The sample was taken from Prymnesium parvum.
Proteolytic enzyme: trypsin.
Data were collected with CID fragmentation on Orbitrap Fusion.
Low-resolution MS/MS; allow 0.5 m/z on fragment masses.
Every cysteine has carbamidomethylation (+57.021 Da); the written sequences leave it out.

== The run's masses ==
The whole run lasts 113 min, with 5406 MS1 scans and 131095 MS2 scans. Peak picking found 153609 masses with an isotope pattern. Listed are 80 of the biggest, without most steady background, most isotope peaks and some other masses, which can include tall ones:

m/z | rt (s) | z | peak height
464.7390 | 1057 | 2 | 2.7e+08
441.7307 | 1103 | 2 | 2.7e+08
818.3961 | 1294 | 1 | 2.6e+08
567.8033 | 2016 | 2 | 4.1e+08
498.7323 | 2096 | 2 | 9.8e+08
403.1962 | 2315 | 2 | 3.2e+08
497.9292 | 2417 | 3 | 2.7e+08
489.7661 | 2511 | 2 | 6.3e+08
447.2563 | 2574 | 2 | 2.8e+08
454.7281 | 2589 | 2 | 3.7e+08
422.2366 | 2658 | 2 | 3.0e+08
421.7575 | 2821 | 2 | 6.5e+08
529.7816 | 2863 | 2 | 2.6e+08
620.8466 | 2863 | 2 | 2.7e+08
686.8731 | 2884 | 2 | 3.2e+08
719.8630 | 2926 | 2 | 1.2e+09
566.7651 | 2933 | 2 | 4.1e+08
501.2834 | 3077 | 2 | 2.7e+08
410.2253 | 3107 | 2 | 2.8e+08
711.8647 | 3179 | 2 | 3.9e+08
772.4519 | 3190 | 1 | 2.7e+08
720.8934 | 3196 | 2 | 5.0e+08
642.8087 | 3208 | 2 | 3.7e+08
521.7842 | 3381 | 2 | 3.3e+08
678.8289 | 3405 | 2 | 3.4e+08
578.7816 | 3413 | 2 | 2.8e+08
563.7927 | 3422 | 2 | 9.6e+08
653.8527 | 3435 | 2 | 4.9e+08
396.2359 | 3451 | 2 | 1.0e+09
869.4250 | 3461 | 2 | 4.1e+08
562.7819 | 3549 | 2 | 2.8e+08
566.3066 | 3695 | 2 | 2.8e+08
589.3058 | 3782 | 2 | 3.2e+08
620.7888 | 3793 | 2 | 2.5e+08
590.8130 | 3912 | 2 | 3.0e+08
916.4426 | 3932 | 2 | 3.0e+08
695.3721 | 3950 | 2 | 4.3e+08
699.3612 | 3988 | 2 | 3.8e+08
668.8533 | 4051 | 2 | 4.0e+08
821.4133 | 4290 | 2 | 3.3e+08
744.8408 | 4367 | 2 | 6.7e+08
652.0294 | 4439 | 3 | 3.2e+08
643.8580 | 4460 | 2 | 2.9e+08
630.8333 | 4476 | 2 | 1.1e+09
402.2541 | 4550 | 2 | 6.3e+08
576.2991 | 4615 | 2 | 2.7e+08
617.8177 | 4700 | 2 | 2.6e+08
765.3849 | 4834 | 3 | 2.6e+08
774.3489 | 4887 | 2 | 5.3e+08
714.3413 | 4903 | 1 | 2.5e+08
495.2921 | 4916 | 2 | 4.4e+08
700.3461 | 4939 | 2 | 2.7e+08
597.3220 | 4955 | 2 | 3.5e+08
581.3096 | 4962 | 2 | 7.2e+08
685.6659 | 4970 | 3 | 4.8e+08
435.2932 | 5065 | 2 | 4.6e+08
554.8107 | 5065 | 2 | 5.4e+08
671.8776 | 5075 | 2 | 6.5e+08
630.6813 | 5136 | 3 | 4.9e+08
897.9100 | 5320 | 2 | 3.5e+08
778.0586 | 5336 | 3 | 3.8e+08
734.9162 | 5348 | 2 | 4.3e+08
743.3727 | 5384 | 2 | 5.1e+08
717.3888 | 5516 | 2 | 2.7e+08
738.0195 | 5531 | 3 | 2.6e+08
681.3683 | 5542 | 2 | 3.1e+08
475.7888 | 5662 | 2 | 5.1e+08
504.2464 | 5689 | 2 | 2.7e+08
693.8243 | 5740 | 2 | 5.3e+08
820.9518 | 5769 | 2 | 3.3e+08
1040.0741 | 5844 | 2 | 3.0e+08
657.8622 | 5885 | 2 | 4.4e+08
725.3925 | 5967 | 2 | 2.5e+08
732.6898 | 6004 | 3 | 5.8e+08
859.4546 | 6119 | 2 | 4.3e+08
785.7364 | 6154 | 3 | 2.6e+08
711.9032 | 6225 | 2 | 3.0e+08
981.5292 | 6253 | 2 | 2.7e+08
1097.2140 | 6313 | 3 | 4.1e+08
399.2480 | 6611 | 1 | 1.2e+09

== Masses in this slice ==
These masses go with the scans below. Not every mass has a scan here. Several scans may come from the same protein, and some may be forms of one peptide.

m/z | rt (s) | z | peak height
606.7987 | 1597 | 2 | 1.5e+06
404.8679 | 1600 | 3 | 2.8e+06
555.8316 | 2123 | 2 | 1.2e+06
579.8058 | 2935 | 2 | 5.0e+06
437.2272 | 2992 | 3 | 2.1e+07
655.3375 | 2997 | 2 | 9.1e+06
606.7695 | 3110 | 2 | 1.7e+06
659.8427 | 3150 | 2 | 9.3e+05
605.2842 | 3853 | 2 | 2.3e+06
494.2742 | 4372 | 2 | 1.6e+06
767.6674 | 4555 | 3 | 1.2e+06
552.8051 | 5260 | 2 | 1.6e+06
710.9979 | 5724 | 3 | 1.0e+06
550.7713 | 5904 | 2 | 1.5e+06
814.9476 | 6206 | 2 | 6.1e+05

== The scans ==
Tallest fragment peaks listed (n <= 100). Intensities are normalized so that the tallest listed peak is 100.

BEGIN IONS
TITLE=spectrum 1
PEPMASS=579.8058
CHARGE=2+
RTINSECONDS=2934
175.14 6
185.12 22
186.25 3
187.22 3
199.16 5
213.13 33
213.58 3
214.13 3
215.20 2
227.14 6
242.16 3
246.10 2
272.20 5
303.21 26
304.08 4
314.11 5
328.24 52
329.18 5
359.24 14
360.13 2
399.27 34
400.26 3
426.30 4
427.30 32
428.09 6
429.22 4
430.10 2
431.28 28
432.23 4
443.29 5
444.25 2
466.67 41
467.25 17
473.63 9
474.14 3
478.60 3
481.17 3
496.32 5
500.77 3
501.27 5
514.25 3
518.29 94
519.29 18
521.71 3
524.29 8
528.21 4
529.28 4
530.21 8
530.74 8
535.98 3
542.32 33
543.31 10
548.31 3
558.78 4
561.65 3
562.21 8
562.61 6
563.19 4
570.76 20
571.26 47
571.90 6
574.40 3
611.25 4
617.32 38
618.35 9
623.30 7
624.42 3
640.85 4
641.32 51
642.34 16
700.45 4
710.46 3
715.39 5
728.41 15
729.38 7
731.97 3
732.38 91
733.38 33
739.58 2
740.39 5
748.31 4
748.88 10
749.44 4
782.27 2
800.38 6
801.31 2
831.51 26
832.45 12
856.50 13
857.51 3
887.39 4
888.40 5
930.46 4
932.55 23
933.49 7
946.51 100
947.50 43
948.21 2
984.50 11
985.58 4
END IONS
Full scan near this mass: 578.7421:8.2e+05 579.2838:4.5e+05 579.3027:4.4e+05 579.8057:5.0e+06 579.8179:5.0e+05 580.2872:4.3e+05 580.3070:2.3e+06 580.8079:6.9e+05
Fragment annotation: [(175.14, "y1 +R"), (303.21, "y2 +Q"), (431.28, "y3 +Q"), (518.29, "y4 +S"), (617.32, "y5 +V"), (732.38, "y6 +D"), (831.51, "y7 +V"), (946.51, "y8 +D"), (473.63, "y8^2"), (530.21, "y9^2 +L"), (213.13, "b2 +VL"), (328.24, "b3 +D"), (427.30, "b4 +V"), (542.32, "b5 +D"), (641.32, "b6 +V"), (728.41, "b7 +S"), (856.50, "b8 +Q"), (984.50, "b9 +Q"), (501.27, "y4-NH3"), (715.39, "y6-NH3"), (524.29, "b5-H2O"), (623.30, "b6-H2O"), (710.46, "b7-H2O"), (185.12, "a2"), (399.27, "a4"), (700.45, "a7"), (571.26, "parent-H2O^2"), (432.23, "y3+i"), (519.29, "y4+i"), (543.31, "b5+i"), (618.35, "y5+i"), (624.42, "b6-H2O+i"), (642.34, "b6+i"), (729.38, "b7+i"), (733.38, "y6+i"), (832.45, "y7+i"), (857.51, "b8+i"), (947.50, "y8+i"), (985.58, "b9+i")]
Rank 1: VLDVDVSQQR (prob. 99%)
Protein: Acetyl-coenzyme A synthetase (AB1Y20_000779, A0AB34K5T0)

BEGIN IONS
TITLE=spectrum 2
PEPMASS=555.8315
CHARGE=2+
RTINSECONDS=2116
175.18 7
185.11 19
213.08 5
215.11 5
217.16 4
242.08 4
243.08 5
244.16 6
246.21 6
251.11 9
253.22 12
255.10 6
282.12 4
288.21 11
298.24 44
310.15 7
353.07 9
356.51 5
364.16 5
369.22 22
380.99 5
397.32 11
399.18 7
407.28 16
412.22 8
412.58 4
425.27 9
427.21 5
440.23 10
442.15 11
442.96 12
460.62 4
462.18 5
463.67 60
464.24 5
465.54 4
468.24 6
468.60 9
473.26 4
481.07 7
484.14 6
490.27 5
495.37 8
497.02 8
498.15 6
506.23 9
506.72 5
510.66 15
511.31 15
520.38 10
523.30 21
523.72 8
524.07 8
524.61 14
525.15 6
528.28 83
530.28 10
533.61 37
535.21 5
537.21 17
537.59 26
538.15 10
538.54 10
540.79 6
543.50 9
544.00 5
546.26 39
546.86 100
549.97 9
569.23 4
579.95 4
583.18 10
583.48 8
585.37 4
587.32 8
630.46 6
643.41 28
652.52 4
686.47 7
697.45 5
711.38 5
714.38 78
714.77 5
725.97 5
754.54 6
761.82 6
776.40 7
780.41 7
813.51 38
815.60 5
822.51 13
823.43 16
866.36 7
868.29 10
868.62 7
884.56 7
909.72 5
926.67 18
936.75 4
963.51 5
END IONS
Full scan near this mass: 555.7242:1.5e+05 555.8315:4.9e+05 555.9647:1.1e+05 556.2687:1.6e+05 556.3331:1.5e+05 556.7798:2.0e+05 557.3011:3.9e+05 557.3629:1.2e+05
Fragment annotation: [(175.18, "y1 +R"), (528.28, "y4 +PQK"), (643.41, "y5 +D"), (714.38, "y6 +A"), (813.51, "y7 +V"), (407.28, "y7^2"), (926.67, "y8 +L"), (463.67, "y8^2"), (520.38, "y9^2 +L"), (185.11, "b2 +AL"), (298.24, "b3 +L"), (397.32, "b4 +V"), (583.48, "b6 +AD"), (369.22, "a4"), (511.31, "y4-NH3 or y9-H2O^2"), (546.86, "parent-H2O^2")]
Rank 1: ALLVADPQKR (prob. 99%)
Protein: Calmodulin (AB1Y20_019248, A0AB34JUG6)

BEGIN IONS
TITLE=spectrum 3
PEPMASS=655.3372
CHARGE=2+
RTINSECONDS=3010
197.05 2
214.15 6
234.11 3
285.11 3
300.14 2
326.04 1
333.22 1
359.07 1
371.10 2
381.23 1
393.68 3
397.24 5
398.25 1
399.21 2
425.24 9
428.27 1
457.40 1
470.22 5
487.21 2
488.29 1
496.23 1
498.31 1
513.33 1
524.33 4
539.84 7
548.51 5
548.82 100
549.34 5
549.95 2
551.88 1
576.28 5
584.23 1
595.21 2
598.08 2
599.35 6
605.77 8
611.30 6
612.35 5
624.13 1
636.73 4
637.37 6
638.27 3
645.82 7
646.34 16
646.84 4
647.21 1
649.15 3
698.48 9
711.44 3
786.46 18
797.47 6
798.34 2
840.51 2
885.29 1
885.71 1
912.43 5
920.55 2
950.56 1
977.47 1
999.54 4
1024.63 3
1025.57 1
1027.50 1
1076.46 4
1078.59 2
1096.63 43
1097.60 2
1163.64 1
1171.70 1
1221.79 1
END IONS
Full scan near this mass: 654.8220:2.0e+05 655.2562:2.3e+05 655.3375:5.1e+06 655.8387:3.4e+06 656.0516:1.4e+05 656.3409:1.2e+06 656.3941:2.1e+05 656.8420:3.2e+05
Fragment annotation: [(397.24, "y3 +HLK"), (698.48, "y6 +SLT"), (1096.63, "y10"), (548.82, "y10^2"), (214.15, "b3 +AAA"), (285.11, "b4 +A"), (1163.64, "b12"), (1078.59, "y10-H2O"), (487.21, "a6"), (646.34, "parent-H2O^2"), (398.25, "y3+i"), (1097.60, "y10+i")]
Rank 1: AAAADDPSLTHLK (prob. 99%)
Protein: ATPase dynein-related AAA domain-containing protein (AB1Y20_007590, A0AB34IXF0)

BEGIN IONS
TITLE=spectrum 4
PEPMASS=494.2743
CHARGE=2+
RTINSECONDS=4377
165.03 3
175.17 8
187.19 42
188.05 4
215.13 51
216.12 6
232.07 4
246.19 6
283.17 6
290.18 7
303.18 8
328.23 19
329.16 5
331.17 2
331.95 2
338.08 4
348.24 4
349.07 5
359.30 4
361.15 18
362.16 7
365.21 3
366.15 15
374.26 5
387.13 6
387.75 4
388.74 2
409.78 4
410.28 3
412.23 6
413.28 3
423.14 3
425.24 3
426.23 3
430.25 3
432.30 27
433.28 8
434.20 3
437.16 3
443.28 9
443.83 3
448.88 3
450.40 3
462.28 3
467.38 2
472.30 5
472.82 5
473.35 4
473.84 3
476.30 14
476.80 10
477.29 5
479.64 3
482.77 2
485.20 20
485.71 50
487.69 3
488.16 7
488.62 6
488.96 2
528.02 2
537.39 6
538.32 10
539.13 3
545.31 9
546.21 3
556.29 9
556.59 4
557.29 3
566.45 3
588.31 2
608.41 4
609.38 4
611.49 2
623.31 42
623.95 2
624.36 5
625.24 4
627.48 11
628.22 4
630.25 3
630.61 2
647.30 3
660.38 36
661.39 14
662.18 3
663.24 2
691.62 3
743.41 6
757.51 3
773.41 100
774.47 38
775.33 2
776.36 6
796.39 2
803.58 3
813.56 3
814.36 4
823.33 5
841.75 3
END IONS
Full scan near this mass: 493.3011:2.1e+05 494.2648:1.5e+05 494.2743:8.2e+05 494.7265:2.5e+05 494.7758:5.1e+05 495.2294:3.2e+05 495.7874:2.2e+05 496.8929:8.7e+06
Fragment annotation: [(175.17, "y1 +R"), (290.18, "y2 +D"), (361.15, "y3 +A"), (432.30, "y4 +A"), (545.31, "y5 +L"), (660.38, "y6 +D"), (773.41, "y7 +I"), (215.13, "b2 +TL"), (328.23, "b3 +I"), (443.28, "b4 +D"), (556.29, "b5 +L"), (627.48, "b6 +A"), (425.24, "b4-H2O"), (538.32, "b5-H2O"), (187.19, "a2"), (485.71, "parent-H2O^2"), (433.28, "y4+i"), (539.13, "b5-H2O+i"), (546.21, "y5+i"), (661.39, "y6+i"), (774.47, "y7+i")]
Rank 1: TLIDLAADR (prob. 99%)
Protein: Ribonucleoside-diphosphate reductase (AB1Y20_016621, A0AB34IDI0)

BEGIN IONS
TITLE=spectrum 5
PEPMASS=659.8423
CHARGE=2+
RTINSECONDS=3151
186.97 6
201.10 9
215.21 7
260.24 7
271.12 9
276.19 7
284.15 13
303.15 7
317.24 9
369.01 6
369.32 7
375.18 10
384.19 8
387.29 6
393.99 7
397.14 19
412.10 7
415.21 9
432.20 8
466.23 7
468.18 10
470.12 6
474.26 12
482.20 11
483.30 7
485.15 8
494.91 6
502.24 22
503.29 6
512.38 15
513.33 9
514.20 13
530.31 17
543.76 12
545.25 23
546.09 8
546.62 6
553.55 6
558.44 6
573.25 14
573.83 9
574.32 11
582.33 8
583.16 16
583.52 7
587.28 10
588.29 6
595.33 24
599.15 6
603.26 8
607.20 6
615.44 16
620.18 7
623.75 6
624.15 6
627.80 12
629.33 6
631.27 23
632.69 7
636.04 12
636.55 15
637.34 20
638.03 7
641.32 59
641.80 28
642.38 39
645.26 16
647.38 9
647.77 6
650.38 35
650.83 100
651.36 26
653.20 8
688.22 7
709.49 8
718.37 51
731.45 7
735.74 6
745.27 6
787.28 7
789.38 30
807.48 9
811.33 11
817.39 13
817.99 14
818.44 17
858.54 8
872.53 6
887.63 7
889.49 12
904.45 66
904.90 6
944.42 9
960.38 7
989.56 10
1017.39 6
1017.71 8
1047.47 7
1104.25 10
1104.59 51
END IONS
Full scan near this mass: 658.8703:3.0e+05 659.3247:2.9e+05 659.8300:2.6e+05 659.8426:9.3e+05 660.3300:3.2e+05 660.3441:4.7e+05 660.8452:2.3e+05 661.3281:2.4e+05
Fragment annotation: [(260.24, "y2 +LK"), (631.27, "y5 +ENQ"), (718.37, "y6 +S"), (789.38, "y7 +A"), (904.45, "y8 +D"), (1104.59, "y10 +SI"), (603.26, "y11^2 +T"), (215.21, "b2 +LT"), (415.21, "b4 +SI"), (530.31, "b5 +D"), (688.22, "b7 +AS"), (817.39, "b8 +E"), (284.15, "b3-H2O"), (387.29, "a4"), (502.24, "y4 or a5"), (650.83, "parent-H2O^2")]
Rank 1: LTSIDASENQLK (prob. 99%)
Protein: EF-hand domain-containing protein (AB1Y20_004680, A0AB34IX81)

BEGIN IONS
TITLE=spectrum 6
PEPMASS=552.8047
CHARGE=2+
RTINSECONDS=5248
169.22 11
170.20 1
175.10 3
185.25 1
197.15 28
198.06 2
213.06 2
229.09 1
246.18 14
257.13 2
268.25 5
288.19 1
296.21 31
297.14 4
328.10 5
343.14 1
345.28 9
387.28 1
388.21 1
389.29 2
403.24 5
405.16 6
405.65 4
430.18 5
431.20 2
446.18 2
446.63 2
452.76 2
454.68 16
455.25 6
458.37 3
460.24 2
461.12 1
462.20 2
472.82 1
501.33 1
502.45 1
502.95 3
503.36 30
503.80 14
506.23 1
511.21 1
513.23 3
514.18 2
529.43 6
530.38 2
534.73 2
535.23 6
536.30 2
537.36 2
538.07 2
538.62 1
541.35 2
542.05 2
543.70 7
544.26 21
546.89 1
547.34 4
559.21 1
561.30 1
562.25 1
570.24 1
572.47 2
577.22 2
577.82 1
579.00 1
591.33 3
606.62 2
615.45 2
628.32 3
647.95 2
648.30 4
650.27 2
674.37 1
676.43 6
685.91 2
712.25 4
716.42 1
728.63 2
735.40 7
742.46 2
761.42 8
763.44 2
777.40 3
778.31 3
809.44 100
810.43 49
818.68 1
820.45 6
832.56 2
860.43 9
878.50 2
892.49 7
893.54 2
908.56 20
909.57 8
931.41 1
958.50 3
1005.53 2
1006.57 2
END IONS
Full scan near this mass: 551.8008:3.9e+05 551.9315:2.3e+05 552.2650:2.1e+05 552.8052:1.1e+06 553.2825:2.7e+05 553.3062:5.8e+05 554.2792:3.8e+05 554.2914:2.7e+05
Fragment annotation: [(809.44, "y7"), (908.56, "y8 +V"), (454.68, "y8^2"), (1005.53, "y9 +P"), (503.36, "y9^2"), (197.15, "b2 +VP"), (296.21, "b3 +V"), (958.50, "b9"), (169.22, "a2"), (268.25, "a3"), (810.43, "y7+i"), (909.57, "y8+i")]
Rank 1: VPVPAAFFEK (prob. 85%) or another sequence or form (prob. 15%)
Protein: Acetyl-coenzyme A synthetase (AB1Y20_000779, A0AB34K5T0)

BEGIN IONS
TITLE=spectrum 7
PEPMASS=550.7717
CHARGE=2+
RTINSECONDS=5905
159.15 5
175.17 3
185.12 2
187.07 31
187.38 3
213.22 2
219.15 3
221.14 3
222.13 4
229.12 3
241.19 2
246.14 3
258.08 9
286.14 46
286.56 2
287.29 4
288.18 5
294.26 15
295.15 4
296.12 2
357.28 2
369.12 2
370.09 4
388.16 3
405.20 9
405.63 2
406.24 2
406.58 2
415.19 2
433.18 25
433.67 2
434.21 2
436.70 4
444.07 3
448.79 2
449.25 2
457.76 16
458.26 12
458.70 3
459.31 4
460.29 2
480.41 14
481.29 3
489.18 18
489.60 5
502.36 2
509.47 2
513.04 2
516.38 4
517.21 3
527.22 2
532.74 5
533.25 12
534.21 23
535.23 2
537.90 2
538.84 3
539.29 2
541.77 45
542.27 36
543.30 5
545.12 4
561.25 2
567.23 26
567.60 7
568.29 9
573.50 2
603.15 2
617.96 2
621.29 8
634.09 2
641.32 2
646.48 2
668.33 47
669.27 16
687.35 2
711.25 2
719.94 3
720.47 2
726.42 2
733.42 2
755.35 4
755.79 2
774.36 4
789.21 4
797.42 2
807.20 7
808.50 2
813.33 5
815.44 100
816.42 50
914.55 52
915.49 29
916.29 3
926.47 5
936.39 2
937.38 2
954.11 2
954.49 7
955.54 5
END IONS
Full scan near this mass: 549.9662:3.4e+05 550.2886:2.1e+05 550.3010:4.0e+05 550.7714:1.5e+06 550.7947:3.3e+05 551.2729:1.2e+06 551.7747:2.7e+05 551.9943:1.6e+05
Fragment annotation: [(294.26, "y2 +FK"), (480.41, "y3 +W"), (567.23, "y4 +S"), (668.33, "y5 +T"), (815.44, "y6 +F"), (914.55, "y7 +V"), (457.76, "y7^2"), (187.07, "b2 +GE"), (286.14, "b3 +V"), (433.18, "b4 +F"), (534.21, "b5 +T"), (621.29, "b6 +S"), (954.49, "b8 +WF"), (516.38, "b5-H2O"), (936.39, "b8-H2O"), (258.08, "a3"), (405.20, "a4"), (541.77, "parent-H2O^2"), (481.29, "y3+i"), (535.23, "b5+i"), (669.27, "y5+i"), (816.42, "y6+i"), (915.49, "y7+i"), (955.54, "b8+i")]
Rank 1: GEVFTSWFK (prob. 99%)
Protein: Acetyl-coenzyme A synthetase (AB1Y20_000779, A0AB34K5T0)

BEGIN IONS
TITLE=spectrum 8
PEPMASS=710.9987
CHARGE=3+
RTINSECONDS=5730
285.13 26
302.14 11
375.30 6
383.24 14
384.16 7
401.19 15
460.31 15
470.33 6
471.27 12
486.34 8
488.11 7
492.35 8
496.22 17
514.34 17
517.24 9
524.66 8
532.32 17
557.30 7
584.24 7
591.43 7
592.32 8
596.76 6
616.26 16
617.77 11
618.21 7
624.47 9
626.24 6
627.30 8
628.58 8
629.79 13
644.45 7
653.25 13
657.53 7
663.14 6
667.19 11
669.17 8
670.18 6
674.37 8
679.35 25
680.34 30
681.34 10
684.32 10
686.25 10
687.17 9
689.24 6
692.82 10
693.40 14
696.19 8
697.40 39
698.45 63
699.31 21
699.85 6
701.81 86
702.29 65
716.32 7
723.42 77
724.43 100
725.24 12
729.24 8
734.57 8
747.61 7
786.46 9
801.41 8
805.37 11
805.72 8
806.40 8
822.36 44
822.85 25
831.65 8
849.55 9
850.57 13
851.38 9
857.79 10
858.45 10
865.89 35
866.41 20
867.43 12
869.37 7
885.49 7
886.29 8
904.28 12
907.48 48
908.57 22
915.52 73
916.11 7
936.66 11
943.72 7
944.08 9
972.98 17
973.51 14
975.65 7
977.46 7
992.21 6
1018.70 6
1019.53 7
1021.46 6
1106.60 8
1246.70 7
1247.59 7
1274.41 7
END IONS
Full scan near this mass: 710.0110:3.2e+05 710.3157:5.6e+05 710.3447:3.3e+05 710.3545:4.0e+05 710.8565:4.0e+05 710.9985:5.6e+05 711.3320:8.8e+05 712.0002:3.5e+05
Fragment annotation: [(557.30, "y4"), (624.47, "y12^2"), (716.32, "y14^2 +AI"), (822.36, "y16^2 +PD"), (865.89, "y17^2 +S"), (915.52, "y18^2 +V"), (972.98, "y19^2 +D"), (302.14, "b2 +WD"), (401.19, "b3 +V"), (488.11, "b4 +S"), (383.24, "b3-H2O")]
Rank 1: WDVSPDAIGEGGFGSVHLCK (prob. 90%)
Protein: Calmodulin (AB1Y20_019248, A0AB34JUG6)

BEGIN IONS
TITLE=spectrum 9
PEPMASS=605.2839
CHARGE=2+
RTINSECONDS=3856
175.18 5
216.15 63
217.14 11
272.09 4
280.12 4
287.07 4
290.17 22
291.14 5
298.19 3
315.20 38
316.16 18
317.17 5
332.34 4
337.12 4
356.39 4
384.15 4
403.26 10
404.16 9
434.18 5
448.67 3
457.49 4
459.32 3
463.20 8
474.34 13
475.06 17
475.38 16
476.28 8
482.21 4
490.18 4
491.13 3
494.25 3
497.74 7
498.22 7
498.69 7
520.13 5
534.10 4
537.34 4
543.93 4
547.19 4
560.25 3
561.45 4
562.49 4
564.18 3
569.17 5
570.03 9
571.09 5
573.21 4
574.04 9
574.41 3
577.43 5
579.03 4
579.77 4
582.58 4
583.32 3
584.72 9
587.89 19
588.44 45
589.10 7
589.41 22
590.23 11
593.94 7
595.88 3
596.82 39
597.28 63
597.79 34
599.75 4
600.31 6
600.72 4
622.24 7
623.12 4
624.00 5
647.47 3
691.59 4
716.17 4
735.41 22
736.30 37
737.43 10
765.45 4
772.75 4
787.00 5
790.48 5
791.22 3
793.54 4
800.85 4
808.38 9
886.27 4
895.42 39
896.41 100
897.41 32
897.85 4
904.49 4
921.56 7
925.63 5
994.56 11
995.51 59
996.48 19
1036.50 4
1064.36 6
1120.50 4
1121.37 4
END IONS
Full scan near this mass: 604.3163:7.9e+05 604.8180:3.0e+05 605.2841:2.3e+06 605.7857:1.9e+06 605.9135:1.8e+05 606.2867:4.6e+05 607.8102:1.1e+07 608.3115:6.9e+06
Fragment annotation: [(175.18, "y1 +R"), (290.17, "y2 +D"), (403.26, "y3 +L"), (474.34, "y4 +A"), (588.44, "y5 +N"), (735.41, "y6 +F"), (895.42, "y7 +C"), (994.56, "y8 +V"), (216.15, "b2 +TN"), (315.20, "b3 +V"), (475.06, "b4 +C"), (622.24, "b5 +F"), (736.30, "b6 +N"), (298.19, "b3-NH3"), (737.43, "b6+i")]
Rank 1: TNVCFNALDR (prob. 99%)
Protein: Acetyl-coenzyme A synthetase (AB1Y20_000779, A0AB34K5T0)

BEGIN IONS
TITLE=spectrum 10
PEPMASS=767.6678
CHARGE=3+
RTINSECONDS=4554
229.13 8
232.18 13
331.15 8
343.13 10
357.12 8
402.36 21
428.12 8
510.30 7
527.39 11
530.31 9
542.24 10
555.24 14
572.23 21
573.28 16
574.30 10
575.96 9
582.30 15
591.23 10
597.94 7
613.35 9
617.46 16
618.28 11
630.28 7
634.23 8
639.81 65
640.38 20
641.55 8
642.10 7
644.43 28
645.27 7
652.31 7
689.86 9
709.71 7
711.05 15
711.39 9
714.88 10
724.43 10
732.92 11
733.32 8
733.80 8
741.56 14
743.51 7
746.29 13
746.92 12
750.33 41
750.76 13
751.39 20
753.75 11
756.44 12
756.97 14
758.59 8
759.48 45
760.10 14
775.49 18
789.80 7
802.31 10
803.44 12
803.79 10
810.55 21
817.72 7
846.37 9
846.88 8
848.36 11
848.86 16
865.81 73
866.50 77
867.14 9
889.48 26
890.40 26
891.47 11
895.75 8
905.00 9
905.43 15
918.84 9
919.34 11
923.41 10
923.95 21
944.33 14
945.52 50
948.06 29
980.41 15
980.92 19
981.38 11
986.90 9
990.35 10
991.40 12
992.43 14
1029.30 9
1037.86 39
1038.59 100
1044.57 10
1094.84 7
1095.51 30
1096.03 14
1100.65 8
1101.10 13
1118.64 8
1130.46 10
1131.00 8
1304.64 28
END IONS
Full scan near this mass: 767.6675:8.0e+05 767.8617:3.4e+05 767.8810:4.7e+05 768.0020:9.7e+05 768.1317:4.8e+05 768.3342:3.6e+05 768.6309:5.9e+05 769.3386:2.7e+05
Fragment annotation: [(542.24, "y4"), (802.31, "y6 +EM"), (889.48, "y7 +S"), (709.71, "y12^2"), (865.81, "y15^2 +PTN"), (1037.86, "y18^2 +DND"), (1094.84, "y19^2 +N"), (343.13, "b3 +LND"), (229.13, "b4^2 +N"), (572.23, "b5 +D"), (750.33, "b14^2"), (555.24, "b5-NH3"), (866.50, "b8-H2O")]
Rank 1: LNDNDPTNDGKDLSEMYMTK (prob. 90%)
Protein: Calmodulin (AB1Y20_019248, A0AB34JUG6)

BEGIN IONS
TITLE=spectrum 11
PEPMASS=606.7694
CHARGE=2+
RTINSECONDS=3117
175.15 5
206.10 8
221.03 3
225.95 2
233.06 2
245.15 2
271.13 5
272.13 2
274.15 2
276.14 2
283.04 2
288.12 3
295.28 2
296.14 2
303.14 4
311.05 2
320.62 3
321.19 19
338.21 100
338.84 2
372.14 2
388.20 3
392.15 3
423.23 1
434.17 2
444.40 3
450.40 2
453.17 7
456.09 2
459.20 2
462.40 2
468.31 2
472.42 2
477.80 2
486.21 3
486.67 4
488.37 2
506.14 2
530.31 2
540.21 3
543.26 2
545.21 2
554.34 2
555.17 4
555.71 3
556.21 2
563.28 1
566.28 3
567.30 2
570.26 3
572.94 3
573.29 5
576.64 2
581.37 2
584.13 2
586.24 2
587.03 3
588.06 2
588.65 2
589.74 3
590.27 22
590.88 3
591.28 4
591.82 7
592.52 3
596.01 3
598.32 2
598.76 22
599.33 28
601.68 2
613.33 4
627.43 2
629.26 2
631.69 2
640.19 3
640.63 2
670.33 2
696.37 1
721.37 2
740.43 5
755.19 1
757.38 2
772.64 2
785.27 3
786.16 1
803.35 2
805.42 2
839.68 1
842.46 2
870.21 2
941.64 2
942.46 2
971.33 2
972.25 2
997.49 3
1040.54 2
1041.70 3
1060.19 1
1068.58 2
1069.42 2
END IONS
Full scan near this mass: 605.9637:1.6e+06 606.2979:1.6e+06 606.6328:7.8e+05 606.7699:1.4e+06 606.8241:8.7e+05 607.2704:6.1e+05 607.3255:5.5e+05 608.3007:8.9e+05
Fragment annotation: no ion series assigned
Rank 1: unidentified

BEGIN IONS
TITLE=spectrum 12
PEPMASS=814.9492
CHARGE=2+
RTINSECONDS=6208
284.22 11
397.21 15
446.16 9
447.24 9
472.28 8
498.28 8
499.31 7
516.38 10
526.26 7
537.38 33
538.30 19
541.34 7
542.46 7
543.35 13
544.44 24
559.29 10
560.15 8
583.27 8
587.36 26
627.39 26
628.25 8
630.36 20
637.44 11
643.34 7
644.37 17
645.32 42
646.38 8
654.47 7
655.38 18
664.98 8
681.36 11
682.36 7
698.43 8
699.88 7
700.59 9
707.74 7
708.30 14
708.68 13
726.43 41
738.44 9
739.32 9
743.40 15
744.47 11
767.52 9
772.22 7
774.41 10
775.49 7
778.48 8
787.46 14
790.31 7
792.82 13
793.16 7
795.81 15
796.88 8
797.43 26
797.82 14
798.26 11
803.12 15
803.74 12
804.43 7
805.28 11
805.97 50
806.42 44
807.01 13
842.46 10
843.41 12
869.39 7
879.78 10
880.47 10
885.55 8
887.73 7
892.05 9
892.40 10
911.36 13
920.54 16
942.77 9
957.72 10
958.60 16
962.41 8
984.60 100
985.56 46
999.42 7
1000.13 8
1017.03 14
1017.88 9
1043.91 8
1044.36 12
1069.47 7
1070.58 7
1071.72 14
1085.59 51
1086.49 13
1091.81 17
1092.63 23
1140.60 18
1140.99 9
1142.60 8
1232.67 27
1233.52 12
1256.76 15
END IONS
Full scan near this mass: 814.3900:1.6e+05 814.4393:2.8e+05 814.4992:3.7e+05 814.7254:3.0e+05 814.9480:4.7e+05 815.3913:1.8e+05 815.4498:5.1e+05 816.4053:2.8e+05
Fragment annotation: [(446.16, "y4"), (774.41, "y7 +AQE"), (984.60, "y9 +PL"), (1085.59, "y10 +T"), (543.35, "y10^2"), (1232.67, "y11 +F"), (284.22, "b3 +SPV"), (397.21, "b4 +L"), (544.44, "b5 +F"), (645.32, "b6 +T"), (869.39, "y8-H2O"), (526.26, "b5-H2O"), (627.39, "b6-H2O"), (516.38, "a5"), (805.97, "parent-H2O^2"), (628.25, "b6-H2O+i"), (646.38, "b6+i"), (775.49, "y7+i"), (985.56, "y9+i"), (1086.49, "y10+i"), (1233.52, "y11+i")]
Rank 1: SPVLFTPLAQEALSR (prob. 85%) or another sequence or form (prob. 15%)
Protein: RNA-editing substrate-binding complex 6 protein domain-containing protein (AB1Y20_005526, A0AB34J6P7)

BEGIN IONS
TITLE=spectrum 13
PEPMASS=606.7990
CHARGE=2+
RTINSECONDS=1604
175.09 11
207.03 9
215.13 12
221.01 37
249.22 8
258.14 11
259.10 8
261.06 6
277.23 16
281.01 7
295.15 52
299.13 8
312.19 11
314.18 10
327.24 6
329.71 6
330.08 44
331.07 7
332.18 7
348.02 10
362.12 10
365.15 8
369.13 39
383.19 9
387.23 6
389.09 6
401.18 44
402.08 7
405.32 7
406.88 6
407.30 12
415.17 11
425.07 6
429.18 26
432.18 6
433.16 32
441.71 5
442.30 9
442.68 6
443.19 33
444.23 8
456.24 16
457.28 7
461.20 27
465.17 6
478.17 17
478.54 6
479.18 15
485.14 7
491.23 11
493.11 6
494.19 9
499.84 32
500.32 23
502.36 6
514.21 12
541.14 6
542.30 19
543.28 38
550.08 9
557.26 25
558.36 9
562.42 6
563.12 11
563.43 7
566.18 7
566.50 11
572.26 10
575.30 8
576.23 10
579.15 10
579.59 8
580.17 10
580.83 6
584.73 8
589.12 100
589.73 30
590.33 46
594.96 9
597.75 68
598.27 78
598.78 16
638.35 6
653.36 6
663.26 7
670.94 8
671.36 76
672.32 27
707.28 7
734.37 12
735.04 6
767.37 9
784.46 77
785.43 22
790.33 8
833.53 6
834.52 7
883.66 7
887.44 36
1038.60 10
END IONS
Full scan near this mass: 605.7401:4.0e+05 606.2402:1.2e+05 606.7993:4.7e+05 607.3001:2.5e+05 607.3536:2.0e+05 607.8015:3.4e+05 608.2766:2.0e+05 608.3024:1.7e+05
Fragment annotation: [(175.09, "y1 +R"), (312.19, "y2 +H"), (369.13, "y3 +G"), (456.24, "y4 +S"), (557.26, "y5 +T"), (671.36, "y6 +N"), (784.46, "y7 +I"), (442.30, "y8^2 +V"), (499.84, "y9^2 +D"), (215.13, "b2 +VD"), (330.08, "b3 +D"), (429.18, "b4 +V"), (542.30, "b5 +I"), (1038.60, "b10"), (295.15, "y2-NH3"), (653.36, "y6-H2O"), (767.37, "y7-NH3"), (638.35, "b6-H2O"), (401.18, "a4"), (597.75, "parent-H2O^2"), (558.36, "y5+i"), (672.32, "y6+i"), (785.43, "y7+i")]
Rank 1: VDDVINTSGHR (prob. 99%)
Protein: Acetyl-coenzyme A synthetase (AB1Y20_000779, A0AB34K5T0)

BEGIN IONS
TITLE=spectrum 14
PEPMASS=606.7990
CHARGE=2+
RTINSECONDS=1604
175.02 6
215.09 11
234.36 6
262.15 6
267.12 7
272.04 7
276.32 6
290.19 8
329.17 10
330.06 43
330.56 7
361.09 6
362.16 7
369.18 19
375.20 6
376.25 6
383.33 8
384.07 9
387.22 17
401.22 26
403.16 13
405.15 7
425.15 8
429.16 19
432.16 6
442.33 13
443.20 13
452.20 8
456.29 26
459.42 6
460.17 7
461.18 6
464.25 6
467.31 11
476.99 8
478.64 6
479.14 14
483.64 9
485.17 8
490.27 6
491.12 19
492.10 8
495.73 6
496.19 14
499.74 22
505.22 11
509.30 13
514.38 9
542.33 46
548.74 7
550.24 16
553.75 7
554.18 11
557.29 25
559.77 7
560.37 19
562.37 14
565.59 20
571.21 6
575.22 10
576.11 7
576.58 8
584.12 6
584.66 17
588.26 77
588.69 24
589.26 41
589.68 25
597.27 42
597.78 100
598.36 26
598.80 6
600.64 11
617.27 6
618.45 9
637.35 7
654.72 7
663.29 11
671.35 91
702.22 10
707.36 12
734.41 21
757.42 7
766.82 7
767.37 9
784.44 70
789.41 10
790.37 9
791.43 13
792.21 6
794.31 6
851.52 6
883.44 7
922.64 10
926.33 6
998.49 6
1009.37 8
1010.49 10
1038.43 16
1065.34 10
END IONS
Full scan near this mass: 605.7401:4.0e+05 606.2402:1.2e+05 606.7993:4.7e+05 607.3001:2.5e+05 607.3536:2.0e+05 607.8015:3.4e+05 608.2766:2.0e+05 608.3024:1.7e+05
The same precursor as scan 13 and at about the same time. Recurring here: that scan's y1, y3, y4, y5, y6, y7, y8^2 and y9^2.
Fragment annotation: [(175.02, "y1 +R"), (369.18, "y3 +GH"), (456.29, "y4 +S"), (557.29, "y5 +T"), (671.35, "y6 +N"), (784.44, "y7 +I"), (442.33, "y8^2 +V"), (998.49, "y9 +D"), (499.74, "y9^2"), (215.09, "b2 +VD"), (330.06, "b3 +D"), (429.16, "b4 +V"), (542.33, "b5 +I"), (757.42, "b7 +NT"), (1038.43, "b10 +SGH"), (767.37, "y7-NH3"), (401.22, "a4"), (1010.49, "a10"), (597.78, "parent-H2O^2")]
Rank 1: VDDVINTSGHR (prob. 99%)
Protein: Acetyl-coenzyme A synthetase (AB1Y20_000779, A0AB34K5T0)

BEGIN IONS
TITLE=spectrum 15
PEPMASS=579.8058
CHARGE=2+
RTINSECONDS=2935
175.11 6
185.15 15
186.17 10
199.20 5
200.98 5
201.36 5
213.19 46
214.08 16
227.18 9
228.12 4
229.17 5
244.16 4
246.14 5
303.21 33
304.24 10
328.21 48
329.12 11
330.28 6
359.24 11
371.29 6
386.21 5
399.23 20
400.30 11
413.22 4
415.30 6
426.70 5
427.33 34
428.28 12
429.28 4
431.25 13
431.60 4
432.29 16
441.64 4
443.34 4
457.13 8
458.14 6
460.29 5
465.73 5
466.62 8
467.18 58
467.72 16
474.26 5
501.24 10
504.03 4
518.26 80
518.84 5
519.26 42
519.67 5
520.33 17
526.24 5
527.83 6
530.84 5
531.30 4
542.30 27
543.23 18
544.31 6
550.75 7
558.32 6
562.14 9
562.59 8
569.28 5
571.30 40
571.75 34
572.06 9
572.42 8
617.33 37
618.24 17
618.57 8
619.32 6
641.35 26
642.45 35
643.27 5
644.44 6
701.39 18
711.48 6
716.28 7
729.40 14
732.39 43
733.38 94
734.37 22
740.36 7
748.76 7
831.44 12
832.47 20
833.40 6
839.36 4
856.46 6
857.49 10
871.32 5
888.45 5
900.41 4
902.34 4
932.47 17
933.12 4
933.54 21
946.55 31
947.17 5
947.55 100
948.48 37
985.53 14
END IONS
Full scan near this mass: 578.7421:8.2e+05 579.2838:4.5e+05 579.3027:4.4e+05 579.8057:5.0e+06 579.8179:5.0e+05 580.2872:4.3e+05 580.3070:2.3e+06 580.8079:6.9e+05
Same precursor as scan 1 and at about the same time. Recurring here: that scan's y1, y2, y3, y4, y5, y6, y7 and y8.
Fragment annotation: [(175.11, "y1 +R"), (303.21, "y2 +Q"), (431.25, "y3 +Q"), (518.26, "y4 +S"), (617.33, "y5 +V"), (732.39, "y6 +D"), (831.44, "y7 +V"), (946.55, "y8 +D"), (213.19, "b2 +VL"), (328.21, "b3 +D"), (427.33, "b4 +V"), (542.30, "b5 +D"), (641.35, "b6 +V"), (856.46, "b8 +SQ"), (413.22, "y3-H2O"), (501.24, "y4-NH3"), (839.36, "b8-NH3"), (185.15, "a2"), (399.23, "a4"), (571.30, "parent-H2O^2"), (428.28, "b4+i"), (618.24, "y5+i")]
Rank 1: VLDVDVSQQR (prob. 99%)
Protein: Acetyl-coenzyme A synthetase (AB1Y20_000779, A0AB34K5T0)

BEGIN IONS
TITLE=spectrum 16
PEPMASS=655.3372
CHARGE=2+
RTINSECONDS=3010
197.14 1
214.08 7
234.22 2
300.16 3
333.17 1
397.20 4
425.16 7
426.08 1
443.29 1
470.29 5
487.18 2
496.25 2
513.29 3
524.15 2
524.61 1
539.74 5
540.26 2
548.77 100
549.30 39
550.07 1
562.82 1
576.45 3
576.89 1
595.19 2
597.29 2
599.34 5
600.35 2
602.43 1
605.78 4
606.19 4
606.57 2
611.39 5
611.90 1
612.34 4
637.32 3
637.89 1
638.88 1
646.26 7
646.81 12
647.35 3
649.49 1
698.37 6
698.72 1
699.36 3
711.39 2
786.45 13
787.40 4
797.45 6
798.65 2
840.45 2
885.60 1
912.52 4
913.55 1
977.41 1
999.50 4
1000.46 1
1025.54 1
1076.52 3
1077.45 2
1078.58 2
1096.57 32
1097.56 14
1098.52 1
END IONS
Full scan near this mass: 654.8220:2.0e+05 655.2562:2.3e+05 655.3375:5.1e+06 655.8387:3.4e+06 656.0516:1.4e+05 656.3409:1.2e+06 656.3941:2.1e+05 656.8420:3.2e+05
Same precursor as scan 3 and at about the same time. Shared peaks include that scan's b3, y3, y6, y10 and y10^2.
Fragment annotation: [(397.20, "y3 +HLK"), (611.39, "y5 +LT"), (698.37, "y6 +S"), (513.29, "y9^2 +DDP"), (1096.57, "y10 +A"), (548.77, "y10^2"), (214.08, "b3 +AAA"), (487.18, "a6"), (1097.56, "y10+i")]
Rank 1: AAAADDPSLTHLK (prob. 90%)
Protein: ATPase dynein-related AAA domain-containing protein (AB1Y20_007590, A0AB34IXF0)

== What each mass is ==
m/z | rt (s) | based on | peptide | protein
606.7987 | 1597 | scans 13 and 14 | VDDVINTSGHR | Acetyl-coenzyme A synthetase (A0AB34K5T0)
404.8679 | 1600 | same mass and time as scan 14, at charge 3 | VDDVINTSGHR | Acetyl-coenzyme A synthetase (A0AB34K5T0)
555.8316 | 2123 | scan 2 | ALLVADPQKR | Calmodulin (A0AB34JUG6)
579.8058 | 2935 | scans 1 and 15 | VLDVDVSQQR | Acetyl-coenzyme A synthetase (A0AB34K5T0)
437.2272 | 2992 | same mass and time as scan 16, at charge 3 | AAAADDPSLTHLK | ATPase dynein-related AAA domain-containing protein (A0AB34IXF0)
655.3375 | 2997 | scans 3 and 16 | AAAADDPSLTHLK | ATPase dynein-related AAA domain-containing protein (A0AB34IXF0)
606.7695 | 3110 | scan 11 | unassigned | -
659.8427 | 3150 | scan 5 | LTSIDASENQLK | EF-hand domain-containing protein (A0AB34IX81)
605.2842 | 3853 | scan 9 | TNVCFNALDR | Acetyl-coenzyme A synthetase (A0AB34K5T0)
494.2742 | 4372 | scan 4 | TLIDLAADR | Ribonucleoside-diphosphate reductase (A0AB34IDI0)
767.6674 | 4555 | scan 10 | LNDNDPTNDGKDLSEMYMTK | Calmodulin (A0AB34JUG6)
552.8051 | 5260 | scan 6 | VPVPAAFFEK | Acetyl-coenzyme A synthetase (A0AB34K5T0)
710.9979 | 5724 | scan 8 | WDVSPDAIGEGGFGSVHLCK | Calmodulin (A0AB34JUG6)
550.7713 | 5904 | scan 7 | GEVFTSWFK | Acetyl-coenzyme A synthetase (A0AB34K5T0)
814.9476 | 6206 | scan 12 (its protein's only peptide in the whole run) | SPVLFTPLAQEALSR | RNA-editing substrate-binding complex 6 protein domain-containing protein (A0AB34J6P7) (rests on one peptide)

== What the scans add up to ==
- Scans 1, 6, 7, 9, 13, 14 and 15: 5 peptides of Acetyl-coenzyme A synthetase (AB1Y20_000779, A0AB34K5T0). These scans cover residues 41-60, 112-120, 124-133 and 576-586 of its 710 residues.
- Scans 2, 8 and 10: 3 peptides of Calmodulin (AB1Y20_019248, A0AB34JUG6). These scans cover residues 27-46, 261-270 and 448-467 of its 499 residues.